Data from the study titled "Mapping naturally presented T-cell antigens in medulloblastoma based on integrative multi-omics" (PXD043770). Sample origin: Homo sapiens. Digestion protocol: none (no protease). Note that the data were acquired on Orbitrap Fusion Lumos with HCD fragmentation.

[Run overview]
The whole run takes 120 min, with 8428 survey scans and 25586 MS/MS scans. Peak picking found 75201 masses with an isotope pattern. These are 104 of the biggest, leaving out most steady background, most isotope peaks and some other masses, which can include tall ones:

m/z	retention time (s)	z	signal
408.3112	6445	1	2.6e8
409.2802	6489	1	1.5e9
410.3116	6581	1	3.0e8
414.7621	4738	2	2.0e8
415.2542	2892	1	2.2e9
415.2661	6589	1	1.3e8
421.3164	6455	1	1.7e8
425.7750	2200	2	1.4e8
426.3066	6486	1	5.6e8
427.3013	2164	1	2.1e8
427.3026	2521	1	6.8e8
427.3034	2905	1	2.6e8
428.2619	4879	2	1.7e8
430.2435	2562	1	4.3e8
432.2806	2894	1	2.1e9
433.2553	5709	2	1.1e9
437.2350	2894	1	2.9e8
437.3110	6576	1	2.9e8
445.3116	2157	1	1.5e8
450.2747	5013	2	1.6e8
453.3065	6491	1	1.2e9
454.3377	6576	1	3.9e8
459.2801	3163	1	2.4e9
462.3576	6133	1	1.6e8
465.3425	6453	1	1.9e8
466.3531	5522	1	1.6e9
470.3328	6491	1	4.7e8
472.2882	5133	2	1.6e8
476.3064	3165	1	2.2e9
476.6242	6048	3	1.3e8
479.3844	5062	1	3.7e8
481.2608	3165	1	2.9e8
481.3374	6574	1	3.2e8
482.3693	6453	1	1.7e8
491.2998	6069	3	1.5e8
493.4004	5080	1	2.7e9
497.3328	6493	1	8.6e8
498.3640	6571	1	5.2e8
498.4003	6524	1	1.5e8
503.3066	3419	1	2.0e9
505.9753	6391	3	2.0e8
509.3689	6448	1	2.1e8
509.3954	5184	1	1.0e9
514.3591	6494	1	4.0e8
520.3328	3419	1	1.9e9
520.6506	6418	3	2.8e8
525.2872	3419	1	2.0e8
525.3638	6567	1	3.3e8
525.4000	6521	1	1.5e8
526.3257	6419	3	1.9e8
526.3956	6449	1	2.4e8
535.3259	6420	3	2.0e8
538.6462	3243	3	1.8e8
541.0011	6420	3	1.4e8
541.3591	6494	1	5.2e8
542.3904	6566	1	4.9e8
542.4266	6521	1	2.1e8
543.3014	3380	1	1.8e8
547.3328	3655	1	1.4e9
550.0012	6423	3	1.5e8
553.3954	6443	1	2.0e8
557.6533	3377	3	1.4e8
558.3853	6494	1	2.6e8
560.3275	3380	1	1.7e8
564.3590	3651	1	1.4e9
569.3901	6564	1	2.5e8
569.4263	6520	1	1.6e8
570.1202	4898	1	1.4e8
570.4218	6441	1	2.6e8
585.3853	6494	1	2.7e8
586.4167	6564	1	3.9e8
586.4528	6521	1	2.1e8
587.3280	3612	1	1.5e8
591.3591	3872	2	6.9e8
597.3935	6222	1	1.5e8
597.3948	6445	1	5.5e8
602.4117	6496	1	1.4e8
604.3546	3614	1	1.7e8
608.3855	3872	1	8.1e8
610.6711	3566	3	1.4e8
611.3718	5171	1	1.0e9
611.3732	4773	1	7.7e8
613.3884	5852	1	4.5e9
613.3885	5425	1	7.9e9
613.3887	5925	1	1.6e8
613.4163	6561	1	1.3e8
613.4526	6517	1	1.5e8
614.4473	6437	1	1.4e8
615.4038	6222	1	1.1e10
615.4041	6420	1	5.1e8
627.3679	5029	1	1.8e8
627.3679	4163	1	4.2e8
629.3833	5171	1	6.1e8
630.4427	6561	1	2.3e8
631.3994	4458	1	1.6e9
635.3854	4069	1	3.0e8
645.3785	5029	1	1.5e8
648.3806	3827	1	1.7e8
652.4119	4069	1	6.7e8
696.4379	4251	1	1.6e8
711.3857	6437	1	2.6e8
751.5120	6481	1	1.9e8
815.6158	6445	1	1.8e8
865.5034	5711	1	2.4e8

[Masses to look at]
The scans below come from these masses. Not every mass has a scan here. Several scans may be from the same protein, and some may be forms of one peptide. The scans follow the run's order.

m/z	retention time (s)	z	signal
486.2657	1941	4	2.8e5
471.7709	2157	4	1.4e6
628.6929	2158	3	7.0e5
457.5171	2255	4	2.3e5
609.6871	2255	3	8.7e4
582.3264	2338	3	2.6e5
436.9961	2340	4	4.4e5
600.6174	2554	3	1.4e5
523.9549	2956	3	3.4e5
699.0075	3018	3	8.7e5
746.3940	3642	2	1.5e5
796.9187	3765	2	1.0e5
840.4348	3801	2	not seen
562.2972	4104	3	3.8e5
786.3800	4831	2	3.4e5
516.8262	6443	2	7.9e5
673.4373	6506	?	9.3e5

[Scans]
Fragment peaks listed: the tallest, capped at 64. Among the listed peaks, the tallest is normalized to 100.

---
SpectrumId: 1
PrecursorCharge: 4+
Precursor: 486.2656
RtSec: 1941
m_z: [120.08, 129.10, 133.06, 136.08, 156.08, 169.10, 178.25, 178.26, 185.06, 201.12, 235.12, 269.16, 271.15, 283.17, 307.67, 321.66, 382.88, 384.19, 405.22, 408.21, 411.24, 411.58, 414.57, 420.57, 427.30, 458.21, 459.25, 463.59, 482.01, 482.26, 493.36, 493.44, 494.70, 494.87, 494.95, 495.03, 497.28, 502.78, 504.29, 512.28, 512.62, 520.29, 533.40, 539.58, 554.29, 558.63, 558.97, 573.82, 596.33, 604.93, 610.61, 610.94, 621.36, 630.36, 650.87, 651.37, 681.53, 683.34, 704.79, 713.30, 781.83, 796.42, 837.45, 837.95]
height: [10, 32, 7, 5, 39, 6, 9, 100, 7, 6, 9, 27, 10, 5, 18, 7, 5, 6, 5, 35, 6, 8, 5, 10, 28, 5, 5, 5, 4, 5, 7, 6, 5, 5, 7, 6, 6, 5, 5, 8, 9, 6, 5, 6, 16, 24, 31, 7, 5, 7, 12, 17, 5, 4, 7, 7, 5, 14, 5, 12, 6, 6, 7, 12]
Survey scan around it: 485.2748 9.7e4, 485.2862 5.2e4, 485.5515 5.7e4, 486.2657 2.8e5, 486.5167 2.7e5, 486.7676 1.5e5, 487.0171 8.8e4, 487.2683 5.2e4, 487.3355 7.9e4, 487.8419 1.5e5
Proposed peptides:
1. KDFLSSLRLLQQEDIH [90%]
Protein: Zinc finger protein 776 (ZNF776, Q68DI1)
Labelled peaks: 156.08 = y1; 269.16 = y2; 384.19 = y3; 520.29 = b13+++; 837.45 = b14++; 558.63 = b14+++; 596.33 = b15+++; 120.08 = immonium F; 558.97 = b14+++ isotope; 837.95 = b14++ isotope

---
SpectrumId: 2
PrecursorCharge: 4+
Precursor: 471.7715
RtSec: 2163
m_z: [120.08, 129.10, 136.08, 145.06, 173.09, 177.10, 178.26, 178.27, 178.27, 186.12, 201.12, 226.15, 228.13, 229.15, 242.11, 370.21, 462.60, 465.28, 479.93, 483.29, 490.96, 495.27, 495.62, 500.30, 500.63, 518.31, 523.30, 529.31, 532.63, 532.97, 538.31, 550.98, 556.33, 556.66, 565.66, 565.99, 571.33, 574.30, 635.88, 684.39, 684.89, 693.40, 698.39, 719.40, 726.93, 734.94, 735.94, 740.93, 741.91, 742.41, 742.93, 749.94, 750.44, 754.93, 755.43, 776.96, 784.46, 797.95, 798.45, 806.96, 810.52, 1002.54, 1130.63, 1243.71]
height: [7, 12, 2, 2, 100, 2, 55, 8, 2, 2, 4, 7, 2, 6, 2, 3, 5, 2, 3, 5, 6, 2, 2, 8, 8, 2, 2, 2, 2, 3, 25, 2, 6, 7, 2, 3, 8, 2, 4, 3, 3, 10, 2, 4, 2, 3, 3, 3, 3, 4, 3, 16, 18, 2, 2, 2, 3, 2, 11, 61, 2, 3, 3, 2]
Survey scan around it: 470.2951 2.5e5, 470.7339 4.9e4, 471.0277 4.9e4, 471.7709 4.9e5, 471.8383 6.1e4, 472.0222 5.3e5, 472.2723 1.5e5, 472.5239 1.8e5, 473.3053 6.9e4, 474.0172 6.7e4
Proposed peptides:
1. SGPKIKAKKQGFDLNVPG [99%]
Protein: Neuroblast differentiation-associated protein AHNAK (AHNAK, Q09666)
Labelled peaks: 173.09 = y2; 145.06 = b2; 242.11 = b3; 370.21 = b4; 483.29 = b5; 810.52 = b8; 635.88 = b12++; 693.40 = b13++; 462.60 = b13+++; 749.94 = b14++; 500.30 = b14+++; 806.96 = b15++; 538.31 = b15+++; 571.33 = b16+++; 465.28 = b5-H2O; 684.39 = b13-H2O++; 684.89 = b13-NH3++; 740.93 = b14-H2O++; 797.95 = b15-H2O++; 798.45 = b15-NH3++; 226.15 = internal PK; 228.13 = internal LN; 120.08 = immonium F; 500.63 = b14+++ isotope; 750.44 = b14++ isotope

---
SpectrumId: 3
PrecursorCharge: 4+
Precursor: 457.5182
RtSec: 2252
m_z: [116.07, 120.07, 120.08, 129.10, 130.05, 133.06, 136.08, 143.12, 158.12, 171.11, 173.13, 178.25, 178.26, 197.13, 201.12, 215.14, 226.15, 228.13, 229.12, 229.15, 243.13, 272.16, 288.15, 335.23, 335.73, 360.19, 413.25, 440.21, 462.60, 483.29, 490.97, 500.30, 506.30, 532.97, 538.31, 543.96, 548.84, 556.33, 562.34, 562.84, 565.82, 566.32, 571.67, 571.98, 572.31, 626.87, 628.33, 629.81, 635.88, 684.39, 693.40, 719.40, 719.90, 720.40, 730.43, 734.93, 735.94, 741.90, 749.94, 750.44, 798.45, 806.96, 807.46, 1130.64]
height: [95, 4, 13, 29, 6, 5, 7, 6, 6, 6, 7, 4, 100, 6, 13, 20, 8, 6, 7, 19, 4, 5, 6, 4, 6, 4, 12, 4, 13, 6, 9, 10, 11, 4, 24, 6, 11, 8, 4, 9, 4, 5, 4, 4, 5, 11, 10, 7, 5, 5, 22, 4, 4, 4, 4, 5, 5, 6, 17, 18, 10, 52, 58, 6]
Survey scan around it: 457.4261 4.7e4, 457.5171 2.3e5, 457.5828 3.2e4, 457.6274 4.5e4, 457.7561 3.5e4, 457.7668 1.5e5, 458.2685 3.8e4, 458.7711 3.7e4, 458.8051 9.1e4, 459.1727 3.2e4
Against scan 2, this peptide measures about 57.01 Da lighter. Shared peaks include scan 2's b5, b12++, b13++, b13+++, b14++, b14+++, b15++ and b15+++.
Proposed peptides:
1. SGPKIKAKKQGFDLNVP [90%]
Protein: Neuroblast differentiation-associated protein AHNAK (AHNAK, Q09666)
Labelled peaks: 116.07 = y1; 215.14 = y2; 483.29 = b5; 635.88 = b12++; 693.40 = b13++; 462.60 = b13+++; 749.94 = b14++; 500.30 = b14+++; 806.96 = b15++; 538.31 = b15+++; 197.13 = y2-H2O; 684.39 = b13-H2O++; 798.45 = b15-NH3++; 120.08 = immonium F; 750.44 = b14++ isotope; 807.46 = b15++ isotope

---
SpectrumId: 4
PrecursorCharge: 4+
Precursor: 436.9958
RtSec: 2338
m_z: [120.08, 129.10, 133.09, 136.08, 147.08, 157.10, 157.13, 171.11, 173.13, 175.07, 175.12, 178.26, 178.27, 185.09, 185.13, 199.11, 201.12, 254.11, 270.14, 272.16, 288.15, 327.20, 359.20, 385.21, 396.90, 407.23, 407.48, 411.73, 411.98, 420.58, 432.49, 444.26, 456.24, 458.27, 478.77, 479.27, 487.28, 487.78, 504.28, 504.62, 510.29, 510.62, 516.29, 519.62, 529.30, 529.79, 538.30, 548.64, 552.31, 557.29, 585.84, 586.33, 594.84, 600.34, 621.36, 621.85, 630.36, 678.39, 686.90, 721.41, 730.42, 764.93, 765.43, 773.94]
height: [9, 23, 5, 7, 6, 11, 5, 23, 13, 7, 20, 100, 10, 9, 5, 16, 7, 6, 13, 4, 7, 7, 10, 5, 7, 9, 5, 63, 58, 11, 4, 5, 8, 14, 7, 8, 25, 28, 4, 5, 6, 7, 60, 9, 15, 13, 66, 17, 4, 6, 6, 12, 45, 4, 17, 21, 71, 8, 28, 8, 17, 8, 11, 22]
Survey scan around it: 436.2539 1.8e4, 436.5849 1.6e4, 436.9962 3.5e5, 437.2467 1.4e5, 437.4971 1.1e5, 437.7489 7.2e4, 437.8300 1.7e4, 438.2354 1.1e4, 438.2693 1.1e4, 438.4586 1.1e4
Proposed peptides:
1. TPSSLALTSASRIRER [99%]
Protein: Centrosomal protein of 170 kDa (CEP170, Q5SW79)
Labelled peaks: 175.12 = y1; 444.26 = y7++; 487.78 = y8++; 538.30 = y9++; 359.20 = y9+++; 594.84 = y10++; 396.90 = y10+++; 630.36 = y11++; 420.58 = y11+++; 686.90 = y12++; 458.27 = y12+++; 730.42 = y13++; 487.28 = y13+++; 773.94 = y14++; 516.29 = y14+++; 548.64 = y15+++; 411.73 = y15++++; 199.11 = b2; 557.29 = b6; 721.41 = b14++; 478.77 = y8-H2O++; 479.27 = y8-NH3++; 529.30 = y9-H2O++; 529.79 = y9-NH3++; 585.84 = y10-H2O++; 586.33 = y10-NH3++; 621.36 = y11-H2O++; 621.85 = y11-NH3++; 678.39 = y12-NH3++; 764.93 = y14-H2O++; 765.43 = y14-NH3++; 171.11 = a2; 432.49 = precursor-H2O++++; 147.08 = internal SS-CO; 157.10 = internal PS-CO; 157.13 = internal LA-CO; 173.13 = internal SL-CO; 175.07 = internal SS; 185.09 = internal PS; 185.13 = internal LA; 201.12 = internal SL; 270.14 = internal SSL-H2O; 272.16 = internal SLA; 288.15 = internal SSL; 385.21 = internal PSSL; 456.24 = internal PSSLA; 411.98 = y15++++ isotope

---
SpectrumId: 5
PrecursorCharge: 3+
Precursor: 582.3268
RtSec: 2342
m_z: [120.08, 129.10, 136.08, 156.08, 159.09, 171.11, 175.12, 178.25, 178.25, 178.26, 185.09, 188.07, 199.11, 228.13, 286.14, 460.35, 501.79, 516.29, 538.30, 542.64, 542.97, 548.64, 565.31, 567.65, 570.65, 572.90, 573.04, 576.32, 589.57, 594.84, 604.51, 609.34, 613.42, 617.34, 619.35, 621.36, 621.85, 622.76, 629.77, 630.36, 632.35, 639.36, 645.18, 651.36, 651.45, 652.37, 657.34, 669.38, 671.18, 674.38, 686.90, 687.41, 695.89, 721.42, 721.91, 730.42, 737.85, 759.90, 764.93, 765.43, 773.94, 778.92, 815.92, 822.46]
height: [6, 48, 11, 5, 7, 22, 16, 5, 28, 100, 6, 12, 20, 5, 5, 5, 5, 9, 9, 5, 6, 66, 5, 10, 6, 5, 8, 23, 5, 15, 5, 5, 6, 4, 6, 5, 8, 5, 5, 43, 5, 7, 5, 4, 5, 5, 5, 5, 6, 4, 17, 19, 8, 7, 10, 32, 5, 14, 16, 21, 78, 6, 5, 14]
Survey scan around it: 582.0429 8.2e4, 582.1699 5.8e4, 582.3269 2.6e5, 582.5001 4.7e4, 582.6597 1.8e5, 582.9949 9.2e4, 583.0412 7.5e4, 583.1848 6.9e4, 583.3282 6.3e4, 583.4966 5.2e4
The same neutral mass as scan 4, at another charge and at about the same time. The peaks in common include that scan's y9++, y10++, y11++, y12++, y13++, y14++, y14+++ and y15+++.
Proposed peptides:
1. TPSSLALTSASRIRER [99%]
Protein: Centrosomal protein of 170 kDa (CEP170, Q5SW79)
Labelled peaks: 175.12 = y1; 538.30 = y9++; 594.84 = y10++; 630.36 = y11++; 686.90 = y12++; 730.42 = y13++; 773.94 = y14++; 516.29 = y14+++; 822.46 = y15++; 548.64 = y15+++; 199.11 = b2; 286.14 = b3; 721.42 = b14++; 621.36 = y11-H2O++; 621.85 = y11-NH3++; 764.93 = y14-H2O++; 765.43 = y14-NH3++; 652.37 = b7-H2O; 171.11 = a2; 576.32 = precursor-H2O+++; 185.09 = internal PS; 687.41 = y12++ isotope; 721.91 = b14++ isotope

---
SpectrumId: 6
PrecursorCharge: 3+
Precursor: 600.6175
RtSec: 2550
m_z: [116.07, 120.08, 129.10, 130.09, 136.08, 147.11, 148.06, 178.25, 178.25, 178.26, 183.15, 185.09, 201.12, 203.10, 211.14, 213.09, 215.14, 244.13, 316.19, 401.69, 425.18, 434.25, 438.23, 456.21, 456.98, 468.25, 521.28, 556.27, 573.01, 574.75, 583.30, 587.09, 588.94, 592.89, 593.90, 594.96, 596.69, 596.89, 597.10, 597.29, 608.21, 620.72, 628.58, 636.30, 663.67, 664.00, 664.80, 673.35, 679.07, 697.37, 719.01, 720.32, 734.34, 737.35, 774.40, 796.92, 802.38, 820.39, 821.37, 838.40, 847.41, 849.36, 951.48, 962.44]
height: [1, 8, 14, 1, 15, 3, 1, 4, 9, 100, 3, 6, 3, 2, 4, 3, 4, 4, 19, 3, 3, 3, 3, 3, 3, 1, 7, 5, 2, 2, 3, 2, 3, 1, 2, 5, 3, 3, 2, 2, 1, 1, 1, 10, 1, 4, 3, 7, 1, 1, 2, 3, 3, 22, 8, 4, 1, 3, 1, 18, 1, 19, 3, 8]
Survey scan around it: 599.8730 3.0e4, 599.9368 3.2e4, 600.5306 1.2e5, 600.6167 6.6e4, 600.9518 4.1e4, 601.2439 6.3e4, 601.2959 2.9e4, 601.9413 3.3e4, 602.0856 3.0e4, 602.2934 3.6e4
Proposed peptides:
1. DPDKTYELTTDNM(+15.99)LK [99%]
Protein: E3 ubiquitin-protein ligase RNF213 (RNF213, Q63HN8)
Labelled peaks: 147.11 = y1; 521.28 = y4; 636.30 = y5; 737.35 = y6; 838.40 = y7; 951.48 = y8; 213.09 = b2; 456.21 = b4; 720.32 = b6; 849.36 = b7; 425.18 = b7++; 962.44 = b8; 129.10 = y1-H2O; 130.09 = y1-NH3; 673.35 = y6-CH4SO; 774.40 = y7-CH4SO; 820.39 = y7-H2O; 821.37 = y7-NH3; 185.09 = a2; 316.19 = internal LTT; 734.34 = internal PDKTYE; 136.08 = immonium Y

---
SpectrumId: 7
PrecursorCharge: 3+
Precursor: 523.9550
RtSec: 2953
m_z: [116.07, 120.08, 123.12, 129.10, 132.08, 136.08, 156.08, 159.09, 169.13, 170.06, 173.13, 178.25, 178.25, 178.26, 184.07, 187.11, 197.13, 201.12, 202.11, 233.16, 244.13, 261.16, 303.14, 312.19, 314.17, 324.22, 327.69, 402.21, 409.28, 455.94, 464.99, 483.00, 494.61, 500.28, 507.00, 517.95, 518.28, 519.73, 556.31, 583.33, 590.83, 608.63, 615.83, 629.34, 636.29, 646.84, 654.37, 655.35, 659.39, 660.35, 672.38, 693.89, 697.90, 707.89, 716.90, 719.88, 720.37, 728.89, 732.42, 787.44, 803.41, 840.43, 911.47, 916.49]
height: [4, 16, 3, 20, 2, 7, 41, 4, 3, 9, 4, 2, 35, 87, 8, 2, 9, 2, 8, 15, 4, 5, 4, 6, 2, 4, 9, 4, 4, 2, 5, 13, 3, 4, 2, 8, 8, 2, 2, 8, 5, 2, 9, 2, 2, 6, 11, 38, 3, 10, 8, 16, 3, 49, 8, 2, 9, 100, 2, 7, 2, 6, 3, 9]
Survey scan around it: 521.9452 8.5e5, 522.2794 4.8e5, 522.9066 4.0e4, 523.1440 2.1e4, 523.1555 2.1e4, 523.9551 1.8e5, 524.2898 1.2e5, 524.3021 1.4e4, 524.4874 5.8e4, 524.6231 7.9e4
Proposed peptides:
1. IFERIAGEASRLAH [99%]
Protein: Histone H2B type 1-C/E/F/G/I (H2BC4, P62807) (or a close relative)
Labelled peaks: 156.08 = y1; 583.33 = y5; 654.37 = y6; 327.69 = y6++; 840.43 = y8; 911.47 = y9; 590.83 = y11++; 655.35 = y12++; 728.89 = y13++; 261.16 = b2; 659.39 = b5; 787.44 = b7; 916.49 = b8; 615.83 = b11++; 672.38 = b12++; 707.89 = b13++; 646.84 = y12-NH3++; 719.88 = y13-H2O++; 720.37 = y13-NH3++; 233.16 = a2; 517.95 = precursor-H2O+++; 518.28 = precursor-NH3+++; 120.08 = immonium F

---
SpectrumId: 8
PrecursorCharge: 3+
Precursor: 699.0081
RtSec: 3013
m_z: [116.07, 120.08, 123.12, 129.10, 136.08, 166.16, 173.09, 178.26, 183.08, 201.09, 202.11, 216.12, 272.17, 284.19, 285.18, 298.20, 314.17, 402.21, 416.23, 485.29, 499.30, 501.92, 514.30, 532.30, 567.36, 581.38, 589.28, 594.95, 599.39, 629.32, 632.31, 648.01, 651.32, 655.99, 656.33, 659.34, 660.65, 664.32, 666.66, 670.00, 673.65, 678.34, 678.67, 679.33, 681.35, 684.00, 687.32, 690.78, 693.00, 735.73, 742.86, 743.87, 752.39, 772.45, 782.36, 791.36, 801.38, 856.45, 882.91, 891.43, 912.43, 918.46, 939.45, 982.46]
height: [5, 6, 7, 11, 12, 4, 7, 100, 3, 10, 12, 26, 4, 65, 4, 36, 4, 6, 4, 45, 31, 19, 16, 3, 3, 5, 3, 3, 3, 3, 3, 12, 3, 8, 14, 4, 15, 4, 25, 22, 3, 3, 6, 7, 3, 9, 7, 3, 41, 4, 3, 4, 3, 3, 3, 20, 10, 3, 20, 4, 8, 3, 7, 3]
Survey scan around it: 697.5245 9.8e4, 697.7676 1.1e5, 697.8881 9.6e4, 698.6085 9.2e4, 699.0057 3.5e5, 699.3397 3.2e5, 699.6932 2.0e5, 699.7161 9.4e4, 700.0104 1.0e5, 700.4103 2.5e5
Proposed peptides: unknown

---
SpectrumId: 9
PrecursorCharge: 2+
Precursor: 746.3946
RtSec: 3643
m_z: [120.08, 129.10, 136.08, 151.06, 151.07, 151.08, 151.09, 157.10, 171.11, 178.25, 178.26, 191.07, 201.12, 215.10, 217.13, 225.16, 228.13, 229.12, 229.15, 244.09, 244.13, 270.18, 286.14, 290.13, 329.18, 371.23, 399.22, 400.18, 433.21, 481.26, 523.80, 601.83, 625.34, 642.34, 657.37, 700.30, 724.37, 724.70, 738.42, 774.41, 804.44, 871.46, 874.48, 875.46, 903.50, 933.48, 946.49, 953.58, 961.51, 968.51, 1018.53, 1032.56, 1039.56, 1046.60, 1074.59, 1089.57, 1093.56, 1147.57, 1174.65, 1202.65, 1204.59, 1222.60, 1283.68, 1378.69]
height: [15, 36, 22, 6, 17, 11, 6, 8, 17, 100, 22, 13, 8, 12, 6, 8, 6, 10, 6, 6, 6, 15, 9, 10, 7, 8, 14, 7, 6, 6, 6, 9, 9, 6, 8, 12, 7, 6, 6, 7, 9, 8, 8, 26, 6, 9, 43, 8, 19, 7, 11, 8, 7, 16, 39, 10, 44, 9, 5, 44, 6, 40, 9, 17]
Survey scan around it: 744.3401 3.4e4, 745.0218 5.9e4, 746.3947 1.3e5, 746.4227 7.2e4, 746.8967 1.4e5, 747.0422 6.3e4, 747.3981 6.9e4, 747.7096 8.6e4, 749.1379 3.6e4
Proposed peptides:
1. IGVEFATRSIQVDG [99%]
Protein: Ras-related protein Rab-11B (RAB11B, Q15907) (or a close relative)
Labelled peaks: 191.07 = y2; 290.13 = y3; 774.41 = y7; 875.46 = y8; 946.49 = y9; 1093.56 = y10; 1222.60 = y11; 1378.69 = y13; 171.11 = b2; 270.18 = b3; 399.22 = b4; 874.48 = b8; 961.51 = b9; 481.26 = b9++; 1074.59 = b10; 1202.65 = b11; 601.83 = b11++; 400.18 = y4-H2O; 1204.59 = y11-H2O; 371.23 = a4; 1046.60 = a10; 1174.65 = a11; 129.10 = internal GV-CO; 157.10 = internal GV; 201.12 = internal SI; 215.10 = internal VD; 228.13 = internal QV; 229.12 = internal VE; 286.14 = internal GVE; 329.18 = internal SIQ; 433.21 = internal GVEF; 120.08 = immonium F

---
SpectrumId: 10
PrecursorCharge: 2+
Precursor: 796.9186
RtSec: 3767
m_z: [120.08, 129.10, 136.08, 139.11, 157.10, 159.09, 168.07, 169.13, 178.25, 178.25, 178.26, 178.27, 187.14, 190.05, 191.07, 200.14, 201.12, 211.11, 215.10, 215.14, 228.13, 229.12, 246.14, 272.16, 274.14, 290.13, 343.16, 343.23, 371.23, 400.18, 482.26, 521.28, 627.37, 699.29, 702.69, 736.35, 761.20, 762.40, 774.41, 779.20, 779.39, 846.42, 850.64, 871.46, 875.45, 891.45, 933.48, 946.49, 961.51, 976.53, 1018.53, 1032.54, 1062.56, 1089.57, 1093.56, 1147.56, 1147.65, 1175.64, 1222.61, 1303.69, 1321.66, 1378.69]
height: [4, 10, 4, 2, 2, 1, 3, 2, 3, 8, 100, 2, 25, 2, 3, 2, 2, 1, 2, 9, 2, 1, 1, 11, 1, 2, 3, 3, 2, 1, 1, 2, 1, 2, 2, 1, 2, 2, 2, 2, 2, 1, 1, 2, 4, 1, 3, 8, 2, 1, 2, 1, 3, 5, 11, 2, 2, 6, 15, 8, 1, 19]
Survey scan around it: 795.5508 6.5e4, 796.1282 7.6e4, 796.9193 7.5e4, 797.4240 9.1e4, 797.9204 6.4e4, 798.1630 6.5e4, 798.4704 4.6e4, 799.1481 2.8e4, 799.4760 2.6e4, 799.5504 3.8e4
Relative to scan 9, the neutral mass is about 101.05 Da heavier. The peaks in common include that scan's y2, y3, y7, y8, y9, y10, y11 and y13. Shifted by that mass: that scan's b2 to 272.16 (b3 here), b3 to 371.23 (b4 here), b9 to 1062.56 (b10 here), b10 to 1175.64 (b11 here), b11 to 1303.69 (b12 here).
Proposed peptides:
1. TIGVEFATRSIQVDG [99%]
Protein: Ras-related protein Rab-11B (RAB11B, Q15907) (or a close relative)
Labelled peaks: 191.07 = y2; 290.13 = y3; 774.41 = y7; 875.45 = y8; 946.49 = y9; 1093.56 = y10; 1222.61 = y11; 1321.66 = y12; 1378.69 = y13; 215.14 = b2; 272.16 = b3; 371.23 = b4; 1062.56 = b10; 1175.64 = b11; 1303.69 = b12; 400.18 = y4-H2O; 482.26 = b5-H2O; 187.14 = a2; 343.23 = a4; 1147.65 = a11; 129.10 = internal GV-CO; 157.10 = internal GV; 200.14 = internal QV-CO; 201.12 = internal SI; 211.11 = internal VE-H2O; 215.10 = internal VD; 228.13 = internal QV; 229.12 = internal VE; 343.16 = internal QVD; 120.08 = immonium F

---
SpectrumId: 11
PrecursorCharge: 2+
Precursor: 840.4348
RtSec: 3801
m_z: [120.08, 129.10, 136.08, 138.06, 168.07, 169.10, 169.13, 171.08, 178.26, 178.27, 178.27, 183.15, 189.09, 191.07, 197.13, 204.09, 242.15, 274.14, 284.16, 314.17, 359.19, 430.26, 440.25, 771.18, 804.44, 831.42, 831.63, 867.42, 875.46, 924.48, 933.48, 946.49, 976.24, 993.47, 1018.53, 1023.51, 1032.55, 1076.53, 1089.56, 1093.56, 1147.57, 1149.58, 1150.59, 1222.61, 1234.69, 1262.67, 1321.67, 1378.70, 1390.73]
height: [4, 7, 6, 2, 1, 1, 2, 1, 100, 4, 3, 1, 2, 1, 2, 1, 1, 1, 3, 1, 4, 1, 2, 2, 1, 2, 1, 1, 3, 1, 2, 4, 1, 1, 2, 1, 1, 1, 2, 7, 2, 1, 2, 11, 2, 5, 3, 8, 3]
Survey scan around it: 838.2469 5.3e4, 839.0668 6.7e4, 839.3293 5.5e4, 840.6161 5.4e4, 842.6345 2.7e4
Relative to scan 10, the neutral mass is about 87.03 Da heavier. The peaks in common include that scan's y2, y8, y9, y10, y11, y12 and y13. Shifted by that mass: scan 10's b3 to 359.19 (b4 here), b10 to 1149.58 (b11 here), b11 to 1262.67 (b12 here), b12 to 1390.73 (b13 here).
Proposed peptides:
1. STIGVEFATRSIQVDG [99%]
Protein: Ras-related protein Rab-11B (RAB11B, Q15907) (or a close relative)
Labelled peaks: 191.07 = y2; 875.46 = y8; 946.49 = y9; 1093.56 = y10; 1222.61 = y11; 1321.67 = y12; 1378.70 = y13; 189.09 = b2; 359.19 = b4; 1149.58 = b11; 1262.67 = b12; 1390.73 = b13; 1076.53 = y10-NH3; 171.08 = b2-H2O; 284.16 = b3-H2O; 440.25 = b5-H2O; 831.42 = precursor-H2O++; 120.08 = immonium F

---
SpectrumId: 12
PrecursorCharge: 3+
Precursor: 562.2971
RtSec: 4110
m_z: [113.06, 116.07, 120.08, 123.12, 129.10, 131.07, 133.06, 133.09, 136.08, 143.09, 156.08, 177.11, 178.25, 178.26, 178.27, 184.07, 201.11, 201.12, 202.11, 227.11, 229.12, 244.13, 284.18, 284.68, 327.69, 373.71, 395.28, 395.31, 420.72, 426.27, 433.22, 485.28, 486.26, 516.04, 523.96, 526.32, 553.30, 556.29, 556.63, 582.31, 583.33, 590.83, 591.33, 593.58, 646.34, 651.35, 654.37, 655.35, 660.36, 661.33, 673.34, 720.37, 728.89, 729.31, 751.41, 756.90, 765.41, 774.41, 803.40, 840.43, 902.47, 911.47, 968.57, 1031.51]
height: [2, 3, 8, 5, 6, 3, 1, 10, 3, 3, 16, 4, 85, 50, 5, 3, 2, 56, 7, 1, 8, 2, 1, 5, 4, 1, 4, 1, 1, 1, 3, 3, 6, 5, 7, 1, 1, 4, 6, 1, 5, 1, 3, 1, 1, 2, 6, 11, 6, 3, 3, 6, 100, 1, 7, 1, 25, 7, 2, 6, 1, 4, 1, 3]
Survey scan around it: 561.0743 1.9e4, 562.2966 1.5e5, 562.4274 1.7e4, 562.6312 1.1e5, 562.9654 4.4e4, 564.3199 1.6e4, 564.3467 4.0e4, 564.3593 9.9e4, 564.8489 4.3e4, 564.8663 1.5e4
Compared with scan 7, this peptide measures about 115.03 Da heavier. Shared peaks include scan 7's y5, y6, y6++, y8, y9, y11++, y12++ and y13++. Moved by the same mass, divided by the ion's charge: that scan's b5 to 774.41 (b6 here), b7 to 902.47 (b8 here), b8 to 1031.51 (b9 here), b11++ to 673.34 (b12++ here), b13++ to 765.41 (b14++ here).
Proposed peptides:
1. DIFERIAGEASRLAH [99%]
Protein: Histone H2B type 1-C/E/F/G/I (H2BC4, P62807) (or a close relative)
Labelled peaks: 156.08 = y1; 227.11 = y2; 583.33 = y5; 654.37 = y6; 327.69 = y6++; 840.43 = y8; 420.72 = y8++; 911.47 = y9; 590.83 = y11++; 655.35 = y12++; 728.89 = y13++; 486.26 = y13+++; 523.96 = y14+++; 229.12 = b2; 661.33 = b5; 774.41 = b6; 902.47 = b8; 1031.51 = b9; 673.34 = b12++; 765.41 = b14++; 582.31 = y11-NH3++; 646.34 = y12-H2O++; 720.37 = y13-NH3++; 756.90 = b14-NH3++; 201.12 = a2; 556.29 = precursor-H2O+++; 433.22 = internal FER; 120.08 = immonium F; 556.63 = precursor-H2O+++ isotope

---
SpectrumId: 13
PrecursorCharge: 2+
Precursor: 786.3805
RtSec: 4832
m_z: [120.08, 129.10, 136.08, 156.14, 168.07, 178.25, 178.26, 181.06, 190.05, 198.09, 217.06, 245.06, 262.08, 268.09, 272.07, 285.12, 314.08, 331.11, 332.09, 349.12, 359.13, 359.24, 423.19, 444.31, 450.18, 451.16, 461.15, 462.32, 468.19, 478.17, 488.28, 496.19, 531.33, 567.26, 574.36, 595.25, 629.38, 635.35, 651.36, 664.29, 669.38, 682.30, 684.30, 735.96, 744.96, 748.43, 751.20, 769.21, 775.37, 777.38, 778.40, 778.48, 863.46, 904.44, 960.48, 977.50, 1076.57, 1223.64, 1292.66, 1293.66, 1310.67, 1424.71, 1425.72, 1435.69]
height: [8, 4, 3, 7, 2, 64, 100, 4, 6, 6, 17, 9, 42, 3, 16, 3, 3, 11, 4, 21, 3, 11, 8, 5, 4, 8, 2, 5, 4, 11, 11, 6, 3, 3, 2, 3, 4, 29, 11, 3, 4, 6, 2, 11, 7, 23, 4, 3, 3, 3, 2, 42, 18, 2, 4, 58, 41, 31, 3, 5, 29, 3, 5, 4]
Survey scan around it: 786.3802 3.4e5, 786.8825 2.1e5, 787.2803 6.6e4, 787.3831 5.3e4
Proposed peptides:
1. M(+15.99)NSFVNDIFERIA [99%]
Protein: Histone H2B type 1-C/E/F/G/I (H2BC4, P62807) (or a close relative)
Labelled peaks: 359.24 = y3; 488.28 = y4; 635.35 = y5; 748.43 = y6; 863.46 = y7; 977.50 = y8; 1076.57 = y9; 1223.64 = y10; 1310.67 = y11; 1424.71 = y12; 262.08 = b2; 349.12 = b3; 496.19 = b4; 595.25 = b5; 960.48 = y8-NH3; 1292.66 = y11-H2O; 198.09 = b2-CH4SO; 245.06 = b2-NH3; 285.12 = b3-CH4SO; 331.11 = b3-H2O; 332.09 = b3-NH3; 478.17 = b4-H2O; 468.19 = a4; 567.26 = a5; 777.38 = precursor-H2O++; 120.08 = immonium F; 1293.66 = y11-H2O isotope; 1425.72 = y12 isotope

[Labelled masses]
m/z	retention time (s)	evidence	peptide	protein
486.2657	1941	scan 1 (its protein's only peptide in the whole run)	KDFLSSLRLLQQEDIH	ZNF776 (rests on one peptide)
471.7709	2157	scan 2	SGPKIKAKKQGFDLNVPG	AHNAK
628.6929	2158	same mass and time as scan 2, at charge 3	SGPKIKAKKQGFDLNVPG	AHNAK
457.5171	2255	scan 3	SGPKIKAKKQGFDLNVP	AHNAK
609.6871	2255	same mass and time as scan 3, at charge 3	SGPKIKAKKQGFDLNVP	AHNAK
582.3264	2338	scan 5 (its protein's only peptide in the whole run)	TPSSLALTSASRIRER	CEP170 (rests on one peptide)
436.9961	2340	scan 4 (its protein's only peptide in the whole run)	TPSSLALTSASRIRER	CEP170 (rests on one peptide)
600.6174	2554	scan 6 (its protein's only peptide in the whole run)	DPDKTYELTTDNM(+15.99)LK	RNF213 (rests on one peptide)
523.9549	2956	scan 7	IFERIAGEASRLAH	H2BC4 (or a close relative)
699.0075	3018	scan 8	unlabelled	-
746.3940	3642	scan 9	IGVEFATRSIQVDG	RAB11B (or a close relative)
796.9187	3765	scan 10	TIGVEFATRSIQVDG	RAB11B (or a close relative)
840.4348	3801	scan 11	STIGVEFATRSIQVDG	RAB11B (or a close relative)
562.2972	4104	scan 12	DIFERIAGEASRLAH	H2BC4 (or a close relative)
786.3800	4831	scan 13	M(+15.99)NSFVNDIFERIA	H2BC4 (or a close relative)
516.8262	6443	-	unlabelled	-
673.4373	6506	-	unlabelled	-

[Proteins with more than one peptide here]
- Scans 2 and 3: 2 peptides of Neuroblast differentiation-associated protein AHNAK (AHNAK, Q09666). These scans cover residues 5031-5048 of its 5890 residues.
- Scans 7, 12 and 13: 3 peptides of Histone H2B type 1-C/E/F/G/I (H2BC4, P62807). These scans cover residues 63-83 of its 126 residues. Each could also come from a close relative.
- Scans 9, 10 and 11: 3 peptides of Ras-related protein Rab-11B (RAB11B, Q15907). These scans cover residues 42-57 of its 218 residues. Each could also come from a close relative.